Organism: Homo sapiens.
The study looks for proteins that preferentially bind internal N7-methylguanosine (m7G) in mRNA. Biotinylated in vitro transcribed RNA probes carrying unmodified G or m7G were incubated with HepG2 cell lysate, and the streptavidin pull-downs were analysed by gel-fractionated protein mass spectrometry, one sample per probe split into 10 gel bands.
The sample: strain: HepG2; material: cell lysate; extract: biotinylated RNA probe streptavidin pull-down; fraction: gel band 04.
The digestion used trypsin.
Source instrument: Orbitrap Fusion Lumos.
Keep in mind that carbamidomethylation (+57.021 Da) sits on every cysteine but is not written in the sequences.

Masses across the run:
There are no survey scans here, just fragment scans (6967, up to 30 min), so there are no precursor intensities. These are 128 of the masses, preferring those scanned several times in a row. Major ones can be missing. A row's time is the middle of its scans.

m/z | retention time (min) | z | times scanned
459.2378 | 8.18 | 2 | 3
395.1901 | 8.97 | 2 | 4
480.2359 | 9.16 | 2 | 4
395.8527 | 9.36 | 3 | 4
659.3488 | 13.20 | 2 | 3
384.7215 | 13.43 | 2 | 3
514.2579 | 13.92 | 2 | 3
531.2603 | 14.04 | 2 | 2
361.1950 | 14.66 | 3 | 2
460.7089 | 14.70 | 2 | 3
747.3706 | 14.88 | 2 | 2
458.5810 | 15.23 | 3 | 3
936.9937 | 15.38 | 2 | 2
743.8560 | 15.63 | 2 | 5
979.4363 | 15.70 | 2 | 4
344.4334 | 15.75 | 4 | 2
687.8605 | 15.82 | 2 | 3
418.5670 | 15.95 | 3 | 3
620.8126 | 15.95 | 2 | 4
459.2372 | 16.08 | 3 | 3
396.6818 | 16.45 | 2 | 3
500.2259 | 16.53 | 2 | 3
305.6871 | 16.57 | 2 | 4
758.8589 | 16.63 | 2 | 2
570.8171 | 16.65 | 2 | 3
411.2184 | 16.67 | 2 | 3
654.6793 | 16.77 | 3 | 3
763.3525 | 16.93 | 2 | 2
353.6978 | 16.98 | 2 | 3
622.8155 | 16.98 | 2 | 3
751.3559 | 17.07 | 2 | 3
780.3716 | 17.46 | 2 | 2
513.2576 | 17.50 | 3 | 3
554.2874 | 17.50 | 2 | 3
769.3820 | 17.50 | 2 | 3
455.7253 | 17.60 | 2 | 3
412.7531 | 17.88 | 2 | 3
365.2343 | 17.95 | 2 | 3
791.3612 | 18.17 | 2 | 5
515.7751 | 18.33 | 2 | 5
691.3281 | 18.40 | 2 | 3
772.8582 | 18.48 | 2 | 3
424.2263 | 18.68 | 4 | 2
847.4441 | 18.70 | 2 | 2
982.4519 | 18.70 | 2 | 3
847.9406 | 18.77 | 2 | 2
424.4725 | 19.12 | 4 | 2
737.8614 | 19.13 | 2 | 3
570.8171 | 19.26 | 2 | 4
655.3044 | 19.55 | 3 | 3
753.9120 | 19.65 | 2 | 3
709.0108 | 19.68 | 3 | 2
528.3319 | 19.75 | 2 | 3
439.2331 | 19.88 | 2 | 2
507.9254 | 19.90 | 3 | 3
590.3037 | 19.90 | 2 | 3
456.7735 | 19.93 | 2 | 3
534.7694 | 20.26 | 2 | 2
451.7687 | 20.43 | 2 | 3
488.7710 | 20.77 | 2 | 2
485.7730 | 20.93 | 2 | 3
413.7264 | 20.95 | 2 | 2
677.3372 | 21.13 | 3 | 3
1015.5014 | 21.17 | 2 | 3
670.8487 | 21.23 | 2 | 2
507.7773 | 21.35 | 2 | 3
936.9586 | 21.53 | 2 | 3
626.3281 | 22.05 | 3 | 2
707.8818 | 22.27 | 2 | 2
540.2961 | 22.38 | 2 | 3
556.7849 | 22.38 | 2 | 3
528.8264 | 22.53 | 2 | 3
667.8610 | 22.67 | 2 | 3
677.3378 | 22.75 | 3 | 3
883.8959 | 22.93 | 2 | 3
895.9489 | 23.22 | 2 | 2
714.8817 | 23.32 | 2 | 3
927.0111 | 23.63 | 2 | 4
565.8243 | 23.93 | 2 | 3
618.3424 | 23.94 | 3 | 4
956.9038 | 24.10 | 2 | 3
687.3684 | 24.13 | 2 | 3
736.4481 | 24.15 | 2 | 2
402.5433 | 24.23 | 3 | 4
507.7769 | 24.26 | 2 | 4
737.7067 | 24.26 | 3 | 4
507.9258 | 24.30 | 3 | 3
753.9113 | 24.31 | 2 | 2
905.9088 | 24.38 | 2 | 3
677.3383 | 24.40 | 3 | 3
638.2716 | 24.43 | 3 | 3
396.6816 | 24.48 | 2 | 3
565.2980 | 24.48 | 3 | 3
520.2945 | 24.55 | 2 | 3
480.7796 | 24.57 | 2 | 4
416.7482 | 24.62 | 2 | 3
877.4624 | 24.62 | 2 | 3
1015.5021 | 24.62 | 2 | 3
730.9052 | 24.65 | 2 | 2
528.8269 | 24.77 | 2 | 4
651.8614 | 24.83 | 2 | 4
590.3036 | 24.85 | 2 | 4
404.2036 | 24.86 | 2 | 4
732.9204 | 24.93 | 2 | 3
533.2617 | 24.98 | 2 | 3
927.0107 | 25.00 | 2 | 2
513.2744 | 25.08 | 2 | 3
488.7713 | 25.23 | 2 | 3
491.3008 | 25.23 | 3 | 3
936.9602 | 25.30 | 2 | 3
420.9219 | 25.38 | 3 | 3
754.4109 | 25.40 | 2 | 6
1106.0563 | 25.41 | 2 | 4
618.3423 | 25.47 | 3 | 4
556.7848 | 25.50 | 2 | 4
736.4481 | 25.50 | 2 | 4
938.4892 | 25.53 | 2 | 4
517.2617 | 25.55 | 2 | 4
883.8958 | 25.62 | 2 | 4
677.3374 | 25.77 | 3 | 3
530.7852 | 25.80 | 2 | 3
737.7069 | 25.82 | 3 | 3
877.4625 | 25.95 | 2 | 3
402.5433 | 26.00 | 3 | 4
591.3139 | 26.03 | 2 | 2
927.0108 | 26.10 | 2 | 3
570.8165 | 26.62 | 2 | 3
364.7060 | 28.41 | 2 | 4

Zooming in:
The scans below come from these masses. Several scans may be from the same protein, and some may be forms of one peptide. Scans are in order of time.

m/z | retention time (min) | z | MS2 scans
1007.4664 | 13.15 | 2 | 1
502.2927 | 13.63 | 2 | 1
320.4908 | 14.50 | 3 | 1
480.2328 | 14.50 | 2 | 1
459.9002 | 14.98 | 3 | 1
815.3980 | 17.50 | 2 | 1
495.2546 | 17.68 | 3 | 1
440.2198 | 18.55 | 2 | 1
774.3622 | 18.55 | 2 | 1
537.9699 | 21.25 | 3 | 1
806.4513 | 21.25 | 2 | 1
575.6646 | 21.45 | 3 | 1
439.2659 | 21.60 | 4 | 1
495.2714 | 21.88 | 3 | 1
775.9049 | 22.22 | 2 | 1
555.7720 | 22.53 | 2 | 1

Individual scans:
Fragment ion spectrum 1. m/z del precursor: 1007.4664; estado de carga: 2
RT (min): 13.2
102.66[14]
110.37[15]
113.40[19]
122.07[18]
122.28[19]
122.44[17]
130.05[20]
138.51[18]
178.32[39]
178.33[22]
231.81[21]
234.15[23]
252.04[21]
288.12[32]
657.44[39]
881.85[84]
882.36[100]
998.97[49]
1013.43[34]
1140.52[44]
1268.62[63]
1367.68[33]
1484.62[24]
Assignment: TEGETEVKKDEAGENYSK [highly likely, 90%]
From: Spermatid perinuclear RNA-binding protein (STRBP, Q96SI9)
Assigned peaks: y11 (1268.62) | p-NH3++ (998.97) | y10 (1140.52) | y12 (1367.68) | b3 (288.12) | y2 (234.15)

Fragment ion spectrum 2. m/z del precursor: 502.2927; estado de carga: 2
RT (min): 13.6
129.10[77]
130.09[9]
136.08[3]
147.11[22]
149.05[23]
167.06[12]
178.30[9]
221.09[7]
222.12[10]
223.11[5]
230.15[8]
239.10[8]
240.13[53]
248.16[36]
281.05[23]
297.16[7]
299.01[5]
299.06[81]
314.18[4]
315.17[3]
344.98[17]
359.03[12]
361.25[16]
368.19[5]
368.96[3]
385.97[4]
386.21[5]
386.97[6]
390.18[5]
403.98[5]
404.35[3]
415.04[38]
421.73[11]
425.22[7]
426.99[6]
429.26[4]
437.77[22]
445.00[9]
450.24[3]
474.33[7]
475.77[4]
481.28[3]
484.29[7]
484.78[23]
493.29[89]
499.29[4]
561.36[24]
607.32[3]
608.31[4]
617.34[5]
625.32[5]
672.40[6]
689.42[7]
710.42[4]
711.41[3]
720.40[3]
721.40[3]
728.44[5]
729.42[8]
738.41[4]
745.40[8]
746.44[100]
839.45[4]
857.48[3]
Assignment: EKGQSLLTK [almost certain, 99%]
From: TATA box-binding protein-associated factor RNA polymerase I subunit B (TAF1B, Q53T94)
Assigned peaks: y7 (746.44) | p-H2O++ (493.29) | y1-H2O (129.10) | b2-H2O (240.13) | y2 (248.16) | y5 (561.36) | y1 (147.11) | y8++ (437.77) | y3 (361.25) | y1-NH3 (130.09) | a2 (230.15) | y7-NH3 (729.42) | y6 (689.42) | y4 (474.33) | b3-H2O (297.16) | b4-H2O (425.22) | y6-NH3 (672.40) | GQSL internal (386.21) | y7-H2O (728.44) | b7-H2O (738.41) | y8-NH3++ (429.26) | b8 (857.48) | b3 (315.17)

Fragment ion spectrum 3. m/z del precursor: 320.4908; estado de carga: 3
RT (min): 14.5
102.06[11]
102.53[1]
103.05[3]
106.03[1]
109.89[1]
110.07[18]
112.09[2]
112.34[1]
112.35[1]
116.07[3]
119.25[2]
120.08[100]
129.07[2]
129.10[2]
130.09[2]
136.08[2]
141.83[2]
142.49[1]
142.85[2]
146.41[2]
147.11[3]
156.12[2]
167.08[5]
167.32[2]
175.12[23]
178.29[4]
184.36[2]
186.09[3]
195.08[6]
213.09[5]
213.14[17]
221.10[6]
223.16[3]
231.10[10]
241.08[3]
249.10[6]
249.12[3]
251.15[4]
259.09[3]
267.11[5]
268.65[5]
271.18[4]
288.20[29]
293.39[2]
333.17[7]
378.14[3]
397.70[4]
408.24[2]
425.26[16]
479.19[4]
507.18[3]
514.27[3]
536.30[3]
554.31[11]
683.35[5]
Assignment: EFEEHLR [about even, 55%]; else EFEELHR [less likely, 20%]; else none of these [less likely, 25%]
These differ by one swap of neighbours.
Assigned peaks, assuming the first: imm F (120.08) | y2 (288.20) | y1 (175.12) | imm H (110.07) | y3++ (213.14) | y3 (425.26) | y4 (554.31) | a1 (102.06) | EE-CO internal (231.10) | y5-H2O++ (333.17) | EH-H2O internal (249.10) | y4-H2O++ (268.65) | EH internal (267.11) | y5 (683.35) | HL internal (251.15) | y2-NH3 (271.18) | y4-H2O (536.30) | EE-H2O internal (241.08) | a2 (249.12) | EE internal (259.09) | HL-CO internal (223.16) | y3-NH3 (408.24) | imm R-NH3 (112.09)

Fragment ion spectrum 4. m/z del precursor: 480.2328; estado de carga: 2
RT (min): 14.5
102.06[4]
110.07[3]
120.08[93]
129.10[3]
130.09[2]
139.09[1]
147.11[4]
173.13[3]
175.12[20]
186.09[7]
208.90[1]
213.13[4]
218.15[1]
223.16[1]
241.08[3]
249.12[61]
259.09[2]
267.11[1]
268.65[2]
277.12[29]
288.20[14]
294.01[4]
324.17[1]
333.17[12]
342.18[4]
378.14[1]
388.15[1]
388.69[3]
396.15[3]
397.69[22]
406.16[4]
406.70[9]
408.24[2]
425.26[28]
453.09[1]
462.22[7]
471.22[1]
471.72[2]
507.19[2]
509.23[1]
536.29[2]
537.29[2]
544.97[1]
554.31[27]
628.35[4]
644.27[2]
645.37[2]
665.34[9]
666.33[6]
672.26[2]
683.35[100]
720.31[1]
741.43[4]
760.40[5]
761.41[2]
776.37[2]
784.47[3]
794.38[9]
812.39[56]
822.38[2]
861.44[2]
Assignment: FEEELHR [about even, 45%]; else EFEELHR [less likely, 15%]; else none of these [about even, 40%]
These differ by one swap of neighbours.
Assigned peaks, assuming the first: y5 (683.35) | imm F (120.08) | a2 (249.12) | y6 (812.39) | b2 (277.12) | y3 (425.26) | y4 (554.31) | y6-H2O++ (397.69) | y1 (175.12) | y5-H2O++ (333.17) | y5-H2O (665.34) | y6++ (406.70) | y6-H2O (794.38) | imm E (102.06) | b3 (406.16) | y5++ (342.18) | imm H (110.07) | EE-H2O internal (241.08) | y3-NH3 (408.24) | p-NH3++ (471.72) | y4-H2O (536.29) | EE internal (259.09) | y4-H2O++ (268.65) | p-H2O++ (471.22) | b3-H2O (388.15) | EELH internal (509.23)

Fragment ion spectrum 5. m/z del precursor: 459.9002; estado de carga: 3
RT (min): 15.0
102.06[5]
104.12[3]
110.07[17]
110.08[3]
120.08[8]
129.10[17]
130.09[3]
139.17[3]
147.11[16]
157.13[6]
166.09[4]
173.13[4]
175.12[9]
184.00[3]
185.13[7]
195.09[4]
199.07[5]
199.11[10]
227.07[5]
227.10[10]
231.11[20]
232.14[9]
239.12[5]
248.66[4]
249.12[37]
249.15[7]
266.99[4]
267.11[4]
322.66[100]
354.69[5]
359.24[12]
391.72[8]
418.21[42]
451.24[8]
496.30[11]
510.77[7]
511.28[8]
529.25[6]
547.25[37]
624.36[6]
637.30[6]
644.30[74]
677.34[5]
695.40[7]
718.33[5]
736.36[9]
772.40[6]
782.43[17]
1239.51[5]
Assignment: EDITHSAQHALR [almost certain, 99%]
From: Spermatid perinuclear RNA-binding protein (STRBP, Q96SI9)
Assigned peaks: y7 (782.43) | imm H (110.07) | y3 (359.24) | y4 (496.30) | y1 (175.12) | y7++ (391.72) | y8-H2O++ (451.24) | y9++ isotope (511.28) | y6 (695.40) | y9++ (510.77) | y5 (624.36) | b2-H2O (227.07) | a1 (102.06) | y4++ (248.66)

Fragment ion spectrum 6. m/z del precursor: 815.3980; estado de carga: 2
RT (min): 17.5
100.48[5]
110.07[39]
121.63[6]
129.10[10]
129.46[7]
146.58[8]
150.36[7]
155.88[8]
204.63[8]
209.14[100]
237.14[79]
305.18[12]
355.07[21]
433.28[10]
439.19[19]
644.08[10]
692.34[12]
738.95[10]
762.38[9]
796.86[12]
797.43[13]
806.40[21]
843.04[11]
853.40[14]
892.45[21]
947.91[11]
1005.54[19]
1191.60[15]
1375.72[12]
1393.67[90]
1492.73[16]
Assignment: HVSDWLDETNKGTK [almost certain, 99%]
From: Spermatid perinuclear RNA-binding protein (STRBP, Q96SI9)
Assigned peaks: a2 (209.14) | y12 (1393.67) | b2 (237.14) | imm H (110.07) | y8 (892.45) | p-H2O++ (806.40) | b4 (439.19) | y9 (1005.54) | y13 (1492.73) | y10 (1191.60) | b7 (853.40) | y3 (305.18) | y4 (433.28) | y1-H2O (129.10)

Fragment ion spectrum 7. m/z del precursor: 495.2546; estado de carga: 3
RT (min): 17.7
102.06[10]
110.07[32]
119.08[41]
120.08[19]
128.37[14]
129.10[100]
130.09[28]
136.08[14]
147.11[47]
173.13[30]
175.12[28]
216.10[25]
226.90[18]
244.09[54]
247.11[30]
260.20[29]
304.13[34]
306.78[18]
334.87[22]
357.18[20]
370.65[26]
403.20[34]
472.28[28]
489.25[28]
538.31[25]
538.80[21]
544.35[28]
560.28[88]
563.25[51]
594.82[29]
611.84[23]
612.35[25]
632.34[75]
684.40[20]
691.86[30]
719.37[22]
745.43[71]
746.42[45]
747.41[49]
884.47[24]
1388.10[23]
Assignment: TCFHGHSLQGVLK [almost certain, 99%]
From: TATA box-binding protein-associated factor RNA polymerase I subunit B (TAF1B, Q53T94)
Assigned peaks: y1-H2O (129.10) | b10++ (563.25) | y1 (147.11) | imm H (110.07) | y12++ (691.86) | y2 (260.20) | p-H2O+++ (489.25) | y1-NH3 (130.09) | y5 (544.35) | b6++ (370.65) | y10++ (538.31) | y11++ (611.84) | imm F (120.08)

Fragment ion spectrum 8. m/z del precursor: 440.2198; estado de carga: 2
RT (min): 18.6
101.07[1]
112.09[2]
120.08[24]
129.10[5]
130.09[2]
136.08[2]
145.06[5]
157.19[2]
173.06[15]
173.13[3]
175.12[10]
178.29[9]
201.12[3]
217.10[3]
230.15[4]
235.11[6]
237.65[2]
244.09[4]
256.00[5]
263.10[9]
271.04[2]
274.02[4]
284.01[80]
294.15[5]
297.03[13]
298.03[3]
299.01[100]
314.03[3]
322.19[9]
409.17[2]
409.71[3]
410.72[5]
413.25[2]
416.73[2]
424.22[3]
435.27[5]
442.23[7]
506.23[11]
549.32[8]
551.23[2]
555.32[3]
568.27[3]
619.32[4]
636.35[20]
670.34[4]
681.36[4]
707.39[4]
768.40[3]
Assignment: DGASNIFR [almost certain, 99%]
From: Carboxyl-terminal PDZ ligand of neuronal nitric oxide synthase protein (NOS1AP, O75052)
Assigned peaks: imm F (120.08) | y5 (636.35) | b2 (173.06) | y1 (175.12) | y2 (322.19) | y4 (549.32) | y3 (435.27) | a2 (145.06) | y6 (707.39) | b3 (244.09) | y5-NH3 (619.32) | imm R-NH3 (112.09)

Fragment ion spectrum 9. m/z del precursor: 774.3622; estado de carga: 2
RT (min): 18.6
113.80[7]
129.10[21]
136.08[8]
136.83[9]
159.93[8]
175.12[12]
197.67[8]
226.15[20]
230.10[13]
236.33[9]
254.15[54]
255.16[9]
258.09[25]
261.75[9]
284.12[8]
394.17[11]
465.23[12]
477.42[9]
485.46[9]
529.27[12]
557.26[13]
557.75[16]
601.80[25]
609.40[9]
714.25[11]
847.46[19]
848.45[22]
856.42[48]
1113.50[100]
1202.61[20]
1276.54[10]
Assignment: ASLYPCPETPQER [highly likely, 90%]
From: V-type proton ATPase 116 kDa subunit a 1 (ATP6V0A1, Q93050)
Assigned peaks: y9 (1113.50) | b3-H2O (254.15) | y7 (856.42) | PC internal (258.09) | PC-CO internal (230.10) | y9++ (557.26) | y4 (529.27) | y1 (175.12) | y10 (1276.54) | imm Y (136.08)

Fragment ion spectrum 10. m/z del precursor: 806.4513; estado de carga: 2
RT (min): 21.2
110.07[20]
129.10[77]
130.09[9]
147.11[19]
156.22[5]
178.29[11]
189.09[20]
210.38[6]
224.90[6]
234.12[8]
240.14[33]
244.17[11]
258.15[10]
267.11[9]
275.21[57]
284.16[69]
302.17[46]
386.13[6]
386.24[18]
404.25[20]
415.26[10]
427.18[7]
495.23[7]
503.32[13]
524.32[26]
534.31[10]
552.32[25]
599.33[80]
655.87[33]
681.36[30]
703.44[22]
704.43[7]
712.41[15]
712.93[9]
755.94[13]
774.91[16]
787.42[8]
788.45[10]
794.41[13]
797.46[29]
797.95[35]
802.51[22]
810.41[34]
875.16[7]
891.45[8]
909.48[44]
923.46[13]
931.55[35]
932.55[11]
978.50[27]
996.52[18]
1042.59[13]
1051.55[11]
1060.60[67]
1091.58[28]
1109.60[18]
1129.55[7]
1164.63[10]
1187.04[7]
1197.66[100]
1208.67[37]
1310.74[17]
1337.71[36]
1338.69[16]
Assignment: TSLLHEEVSLVEKK [almost certain, 99%]
From: TATA box-binding protein-associated factor RNA polymerase I subunit B (TAF1B, Q53T94)
Assigned peaks: y10 (1197.66) | y10++ (599.33) | y1-H2O (129.10) | b3-H2O (284.16) | y9 (1060.60) | y2 (275.21) | b3 (302.17) | b8 (909.48) | b11 (1208.67) | b12 (1337.71) | y8 (931.55) | p-NH3++ (797.95) | b7 (810.41) | EK-H2O internal (240.14) | y11++ (655.87) | b6 (681.36) | p-H2O++ (797.46) | b10-H2O (1091.58) | b9-H2O (978.50) | a5 (524.32) | b5 (552.32) | y6 (703.44) | y7 (802.51) | b2 (189.09) | imm H (110.07) | y3 (404.25) | y1 (147.11) | b9 (996.52) | y3-H2O (386.24) | b10 (1109.60) | y11 (1310.74) | y12++ (712.41) | y13++ (755.94) | y4 (503.32) | y9-H2O (1042.59) | b4 (415.26) | b5-H2O (534.31) | EK internal (258.15) | HE internal (267.11) | y1-NH3 (130.09) | HEEV internal (495.23)

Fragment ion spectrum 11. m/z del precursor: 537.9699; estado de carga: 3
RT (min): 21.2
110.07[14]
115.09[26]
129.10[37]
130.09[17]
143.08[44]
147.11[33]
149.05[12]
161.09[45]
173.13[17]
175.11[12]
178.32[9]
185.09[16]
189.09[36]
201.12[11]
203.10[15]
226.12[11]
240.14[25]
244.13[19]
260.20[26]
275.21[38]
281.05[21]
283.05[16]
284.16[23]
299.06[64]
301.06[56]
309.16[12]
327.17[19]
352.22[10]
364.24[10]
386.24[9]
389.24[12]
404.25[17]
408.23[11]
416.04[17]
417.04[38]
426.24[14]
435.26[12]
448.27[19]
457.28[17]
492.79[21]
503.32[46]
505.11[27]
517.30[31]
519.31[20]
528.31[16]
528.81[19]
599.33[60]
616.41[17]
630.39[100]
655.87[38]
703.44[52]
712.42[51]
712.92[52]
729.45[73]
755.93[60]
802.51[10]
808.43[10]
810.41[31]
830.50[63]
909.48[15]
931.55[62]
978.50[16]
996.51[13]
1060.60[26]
Same neutral mass as scan 10, at another charge and at about the same time. Shared peaks include scan 10's y6, y7, y8, y9, y10++, y11++, y12++ and y13++.
Assignment: TSLLHEEVSLVEKK [almost certain, 99%]
From: TATA box-binding protein-associated factor RNA polymerase I subunit B (TAF1B, Q53T94)
Assigned peaks: y8 (931.55) | y10++ (599.33) | y13++ (755.93) | y6 (703.44) | y12++ isotope (712.92) | y12++ (712.42) | y4 (503.32) | a2 (161.09) | y2 (275.21) | y11++ (655.87) | y1-H2O (129.10) | b2 (189.09) | y1 (147.11) | b7 (810.41) | y9 (1060.60) | b3-H2O (284.16) | SL-CO internal (173.13) | y3 (404.25) | y1-NH3 (130.09) | y5 (616.41) | y8-H2O++ (457.28) | b9-H2O (978.50) | b8 (909.48) | imm H (110.07) | b9 (996.51) | SL internal (201.12) | y6++ (352.22) | y7 (802.51) | LLH internal (364.24) | y3-H2O (386.24)
Likely co-fragmented peptide: AATTVLQELK [z=2] - b2 (143.08) | b3 (244.13) | y2 (260.20) | y3 (389.24) | y4 (517.30) | y5 (630.39) | y6 (729.45) | y7 (830.50)

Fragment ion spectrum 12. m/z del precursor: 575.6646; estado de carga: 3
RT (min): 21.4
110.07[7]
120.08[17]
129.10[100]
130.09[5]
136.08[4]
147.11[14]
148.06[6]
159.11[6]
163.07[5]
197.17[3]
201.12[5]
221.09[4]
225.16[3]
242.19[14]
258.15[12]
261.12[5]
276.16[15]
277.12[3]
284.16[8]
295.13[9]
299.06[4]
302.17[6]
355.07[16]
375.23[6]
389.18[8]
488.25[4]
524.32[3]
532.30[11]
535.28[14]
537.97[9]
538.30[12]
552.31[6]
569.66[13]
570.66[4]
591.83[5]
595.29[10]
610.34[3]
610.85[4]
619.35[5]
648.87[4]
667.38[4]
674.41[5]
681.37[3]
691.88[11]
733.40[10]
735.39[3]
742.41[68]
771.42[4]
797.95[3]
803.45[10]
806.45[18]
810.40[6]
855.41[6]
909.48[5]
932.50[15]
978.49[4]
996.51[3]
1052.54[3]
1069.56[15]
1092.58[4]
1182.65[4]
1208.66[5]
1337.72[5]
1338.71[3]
Assignment: IKTSLLHEEVSLVEK [almost certain, 99%]
From: TATA box-binding protein-associated factor RNA polymerase I subunit B (TAF1B, Q53T94)
Assigned peaks: y1-H2O (129.10) | y13++ (742.41) | y14++ (806.45) | y2 (276.16) | y9 (1069.56) | y8 (932.50) | y1 (147.11) | b2 (242.19) | y9++ (535.28) | p-H2O+++ (569.66) | y2-H2O (258.15) | y14+++ isotope (538.30) | y12++ (691.88) | y7 (803.45) | y13-H2O++ (733.40) | y14+++ (537.97) | TSL-H2O internal (284.16) | imm H (110.07) | y3 (375.23) | TSL internal (302.17) | y10++ (591.83) | y6 (674.41) | SL internal (201.12) | y1-NH3 (130.09) | b11++ (619.35) | y10 (1182.65) | b11-H2O++ (610.34) | y14-NH3++ (797.95) | b2-NH3 (225.16)

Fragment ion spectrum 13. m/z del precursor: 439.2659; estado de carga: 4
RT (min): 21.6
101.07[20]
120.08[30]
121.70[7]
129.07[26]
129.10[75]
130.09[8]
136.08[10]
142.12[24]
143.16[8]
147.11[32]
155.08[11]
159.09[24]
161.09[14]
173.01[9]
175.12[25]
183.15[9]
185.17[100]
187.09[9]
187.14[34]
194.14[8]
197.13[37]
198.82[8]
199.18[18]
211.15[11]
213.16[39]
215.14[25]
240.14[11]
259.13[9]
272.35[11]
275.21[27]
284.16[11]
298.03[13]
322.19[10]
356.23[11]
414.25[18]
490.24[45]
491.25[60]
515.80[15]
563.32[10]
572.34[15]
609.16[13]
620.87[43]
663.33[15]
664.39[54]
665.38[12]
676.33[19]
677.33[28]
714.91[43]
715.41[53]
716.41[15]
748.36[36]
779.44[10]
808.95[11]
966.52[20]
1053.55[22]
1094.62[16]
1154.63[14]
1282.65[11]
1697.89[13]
Assignment: VILTSPLIRDELEKK [almost certain, 99%]
From: Spermatid perinuclear RNA-binding protein (STRBP, Q96SI9)
Assigned peaks: a2 (185.17) | y1-H2O (129.10) | y11++ (664.39) | y12++ isotope (715.41) | y10++ (620.87) | y12++ (714.91) | b2 (213.16) | y1 (147.11) | y2 (275.21) | y10+++ (414.25) | y9++ (572.34) | y8++ (515.80) | y1-NH3 (130.09)

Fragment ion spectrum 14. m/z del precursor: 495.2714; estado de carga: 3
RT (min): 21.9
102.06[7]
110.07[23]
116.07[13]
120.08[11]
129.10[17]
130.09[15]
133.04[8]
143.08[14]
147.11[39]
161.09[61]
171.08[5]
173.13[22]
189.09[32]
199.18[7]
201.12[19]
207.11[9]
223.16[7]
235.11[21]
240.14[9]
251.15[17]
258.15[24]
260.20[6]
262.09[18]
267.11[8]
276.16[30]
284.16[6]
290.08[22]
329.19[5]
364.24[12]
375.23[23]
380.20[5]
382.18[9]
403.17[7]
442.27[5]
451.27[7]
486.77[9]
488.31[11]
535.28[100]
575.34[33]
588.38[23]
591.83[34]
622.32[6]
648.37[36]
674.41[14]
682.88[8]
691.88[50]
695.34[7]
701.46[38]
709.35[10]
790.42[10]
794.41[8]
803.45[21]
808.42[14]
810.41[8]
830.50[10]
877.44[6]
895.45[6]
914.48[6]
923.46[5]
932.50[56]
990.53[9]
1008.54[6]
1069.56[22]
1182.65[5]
Compared with scan 11, this peptide measures about 128.10 Da lighter. Shared peaks include scan 11's b2, b7 and y1. Shifted by that mass: that scan's y3 to 276.16 (y2 here), y4 to 375.23 (y3 here), y5 to 488.31 (y4 here), y6 to 575.34 (y5 here), y7 to 674.41 (y6 here).
Assignment: TSLLHEEVSLVEK [almost certain, 99%]
From: TATA box-binding protein-associated factor RNA polymerase I subunit B (TAF1B, Q53T94)
Assigned peaks: y9++ (535.28) | a2 (161.09) | y8 (932.50) | y12++ (691.88) | y1 (147.11) | y11++ (648.37) | y10++ (591.83) | y5 (575.34) | b2 (189.09) | y2 (276.16) | y2-H2O (258.15) | y3 (375.23) | imm H (110.07) | SL-CO internal (173.13) | y9 (1069.56) | y7 (803.45) | SL internal (201.12) | y1-H2O (129.10) | LH internal (251.15) | y1-NH3 (130.09) | y6 (674.41) | LLH internal (364.24) | y4 (488.31) | b7 (810.41) | HE internal (267.11) | y12-H2O++ (682.88) | SLLH internal (451.27) | imm E (102.06) | LH-CO internal (223.16) | b3-H2O (284.16) | y8-H2O (914.48) | y10 (1182.65) | b2-H2O (171.08)

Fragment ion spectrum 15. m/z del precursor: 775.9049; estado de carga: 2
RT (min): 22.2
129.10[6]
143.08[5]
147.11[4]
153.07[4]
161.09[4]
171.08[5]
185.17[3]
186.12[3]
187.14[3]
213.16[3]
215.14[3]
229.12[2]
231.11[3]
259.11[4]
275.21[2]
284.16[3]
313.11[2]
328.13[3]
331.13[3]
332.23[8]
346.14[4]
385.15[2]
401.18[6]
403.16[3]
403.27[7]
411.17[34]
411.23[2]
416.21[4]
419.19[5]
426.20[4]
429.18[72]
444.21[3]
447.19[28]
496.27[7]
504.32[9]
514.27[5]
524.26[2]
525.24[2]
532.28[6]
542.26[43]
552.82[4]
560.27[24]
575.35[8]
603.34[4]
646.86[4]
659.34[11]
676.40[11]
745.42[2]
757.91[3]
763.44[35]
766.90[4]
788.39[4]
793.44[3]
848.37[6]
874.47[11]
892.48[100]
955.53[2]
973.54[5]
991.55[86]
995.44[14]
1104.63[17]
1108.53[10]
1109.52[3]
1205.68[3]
Assignment: [Gln->pyro-Glu]-QFSTLVESTATAGKK [almost certain, 99%]
From: TATA box-binding protein-associated factor RNA polymerase I subunit B (TAF1B, Q53T94)
Assigned peaks: y9 (892.48) | y10 (991.55) | b4-H2O (429.18) | b5-H2O (542.26) | y8 (763.44) | b4 (447.19) | b5 (560.27) | y11 (1104.63) | y7 (676.40) | y9-H2O (874.47) | b6 (659.34) | y5 (504.32) | y3 (332.23) | y6 (575.35) | y4 (403.27) | a5 (532.28) | y1-H2O (129.10) | y10-H2O (973.54) | a4 (419.19) | b3 (346.14) | b2 (259.11) | y13++ (646.86) | y1 (147.11) | p-H2O++ (766.90) | y12++ (603.34) | y11++ (552.82) | b7 (788.39) | y12 (1205.68) | TL-CO internal (187.14) | LV-CO internal (185.17) | b3-H2O (328.13) | GK internal (186.12) | TL internal (215.14) | LV internal (213.16) | a2 (231.11) | y2 (275.21) | y8-H2O (745.42) | VE internal (229.12)

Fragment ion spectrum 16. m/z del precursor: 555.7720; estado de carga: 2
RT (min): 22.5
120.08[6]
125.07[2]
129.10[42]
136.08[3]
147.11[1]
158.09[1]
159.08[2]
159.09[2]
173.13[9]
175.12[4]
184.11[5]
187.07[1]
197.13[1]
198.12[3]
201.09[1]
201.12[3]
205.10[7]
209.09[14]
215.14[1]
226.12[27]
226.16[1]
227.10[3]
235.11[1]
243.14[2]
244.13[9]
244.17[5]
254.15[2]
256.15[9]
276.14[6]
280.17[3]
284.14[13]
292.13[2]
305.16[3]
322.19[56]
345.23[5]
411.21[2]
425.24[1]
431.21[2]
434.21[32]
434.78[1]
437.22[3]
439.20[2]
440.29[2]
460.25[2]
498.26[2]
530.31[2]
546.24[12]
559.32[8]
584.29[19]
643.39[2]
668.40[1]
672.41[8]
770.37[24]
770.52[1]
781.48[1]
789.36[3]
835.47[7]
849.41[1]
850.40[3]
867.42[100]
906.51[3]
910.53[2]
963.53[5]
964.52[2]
Assignment: DKPWFDFR [almost certain, 99%]
From: TATA box-binding protein-associated factor RNA polymerase I subunit B (TAF1B, Q53T94)
Assigned peaks: y6 (867.42) | y2 (322.19) | y6++ (434.21) | b2-H2O (226.12) | y5 (770.37) | y4 (584.29) | PW internal (284.14) | PWFD internal (546.24) | PW-CO internal (256.15) | b2 (244.13) | imm F (120.08) | y1 (175.12) | y3 (437.22) | b6 (789.36) | b2-NH3 (227.10) | y2-NH3 (305.16) | y6-NH3 (850.40) | y7++ (498.26) | PWF internal (431.21) | imm W (159.09) | y6-H2O (849.41) | KP internal (226.16) | y1-NH3 (158.09)

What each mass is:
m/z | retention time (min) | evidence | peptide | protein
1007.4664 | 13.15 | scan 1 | TEGETEVKKDEAGENYSK | STRBP
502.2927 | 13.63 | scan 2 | EKGQSLLTK | TAF1B
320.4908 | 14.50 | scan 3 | EFEEHLR (uncertain) | -
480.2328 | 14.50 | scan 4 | FEEELHR (only a guess) | -
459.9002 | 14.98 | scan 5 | EDITHSAQHALR | STRBP
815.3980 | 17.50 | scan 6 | HVSDWLDETNKGTK | STRBP
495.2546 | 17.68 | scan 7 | TCFHGHSLQGVLK | TAF1B
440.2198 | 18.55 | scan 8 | DGASNIFR | NOS1AP
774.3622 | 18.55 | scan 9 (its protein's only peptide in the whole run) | ASLYPCPETPQER | ATP6V0A1 (rests on one peptide)
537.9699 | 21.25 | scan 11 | TSLLHEEVSLVEKK | TAF1B
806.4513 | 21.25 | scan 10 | TSLLHEEVSLVEKK | TAF1B
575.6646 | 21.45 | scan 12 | IKTSLLHEEVSLVEK | TAF1B
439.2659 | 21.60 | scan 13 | VILTSPLIRDELEKK | STRBP
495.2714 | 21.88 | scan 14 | TSLLHEEVSLVEK | TAF1B
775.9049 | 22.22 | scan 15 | [Gln->pyro-Glu]-QFSTLVESTATAGKK | TAF1B
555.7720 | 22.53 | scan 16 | DKPWFDFR | TAF1B

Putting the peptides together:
- Scans 1, 5, 6 and 13: 4 peptides of Spermatid perinuclear RNA-binding protein (STRBP, Q96SI9). These scans cover residues 44-75, 162-176 and 304-315 of its 672 residues.
- Scans 2, 7, 10, 11, 12, 14, 15 and 16: 7 peptides of TATA box-binding protein-associated factor RNA polymerase I subunit B (TAF1B, Q53T94). These scans cover residues 394-401, 456-470, 487-508 and 552-567 of its 588 residues.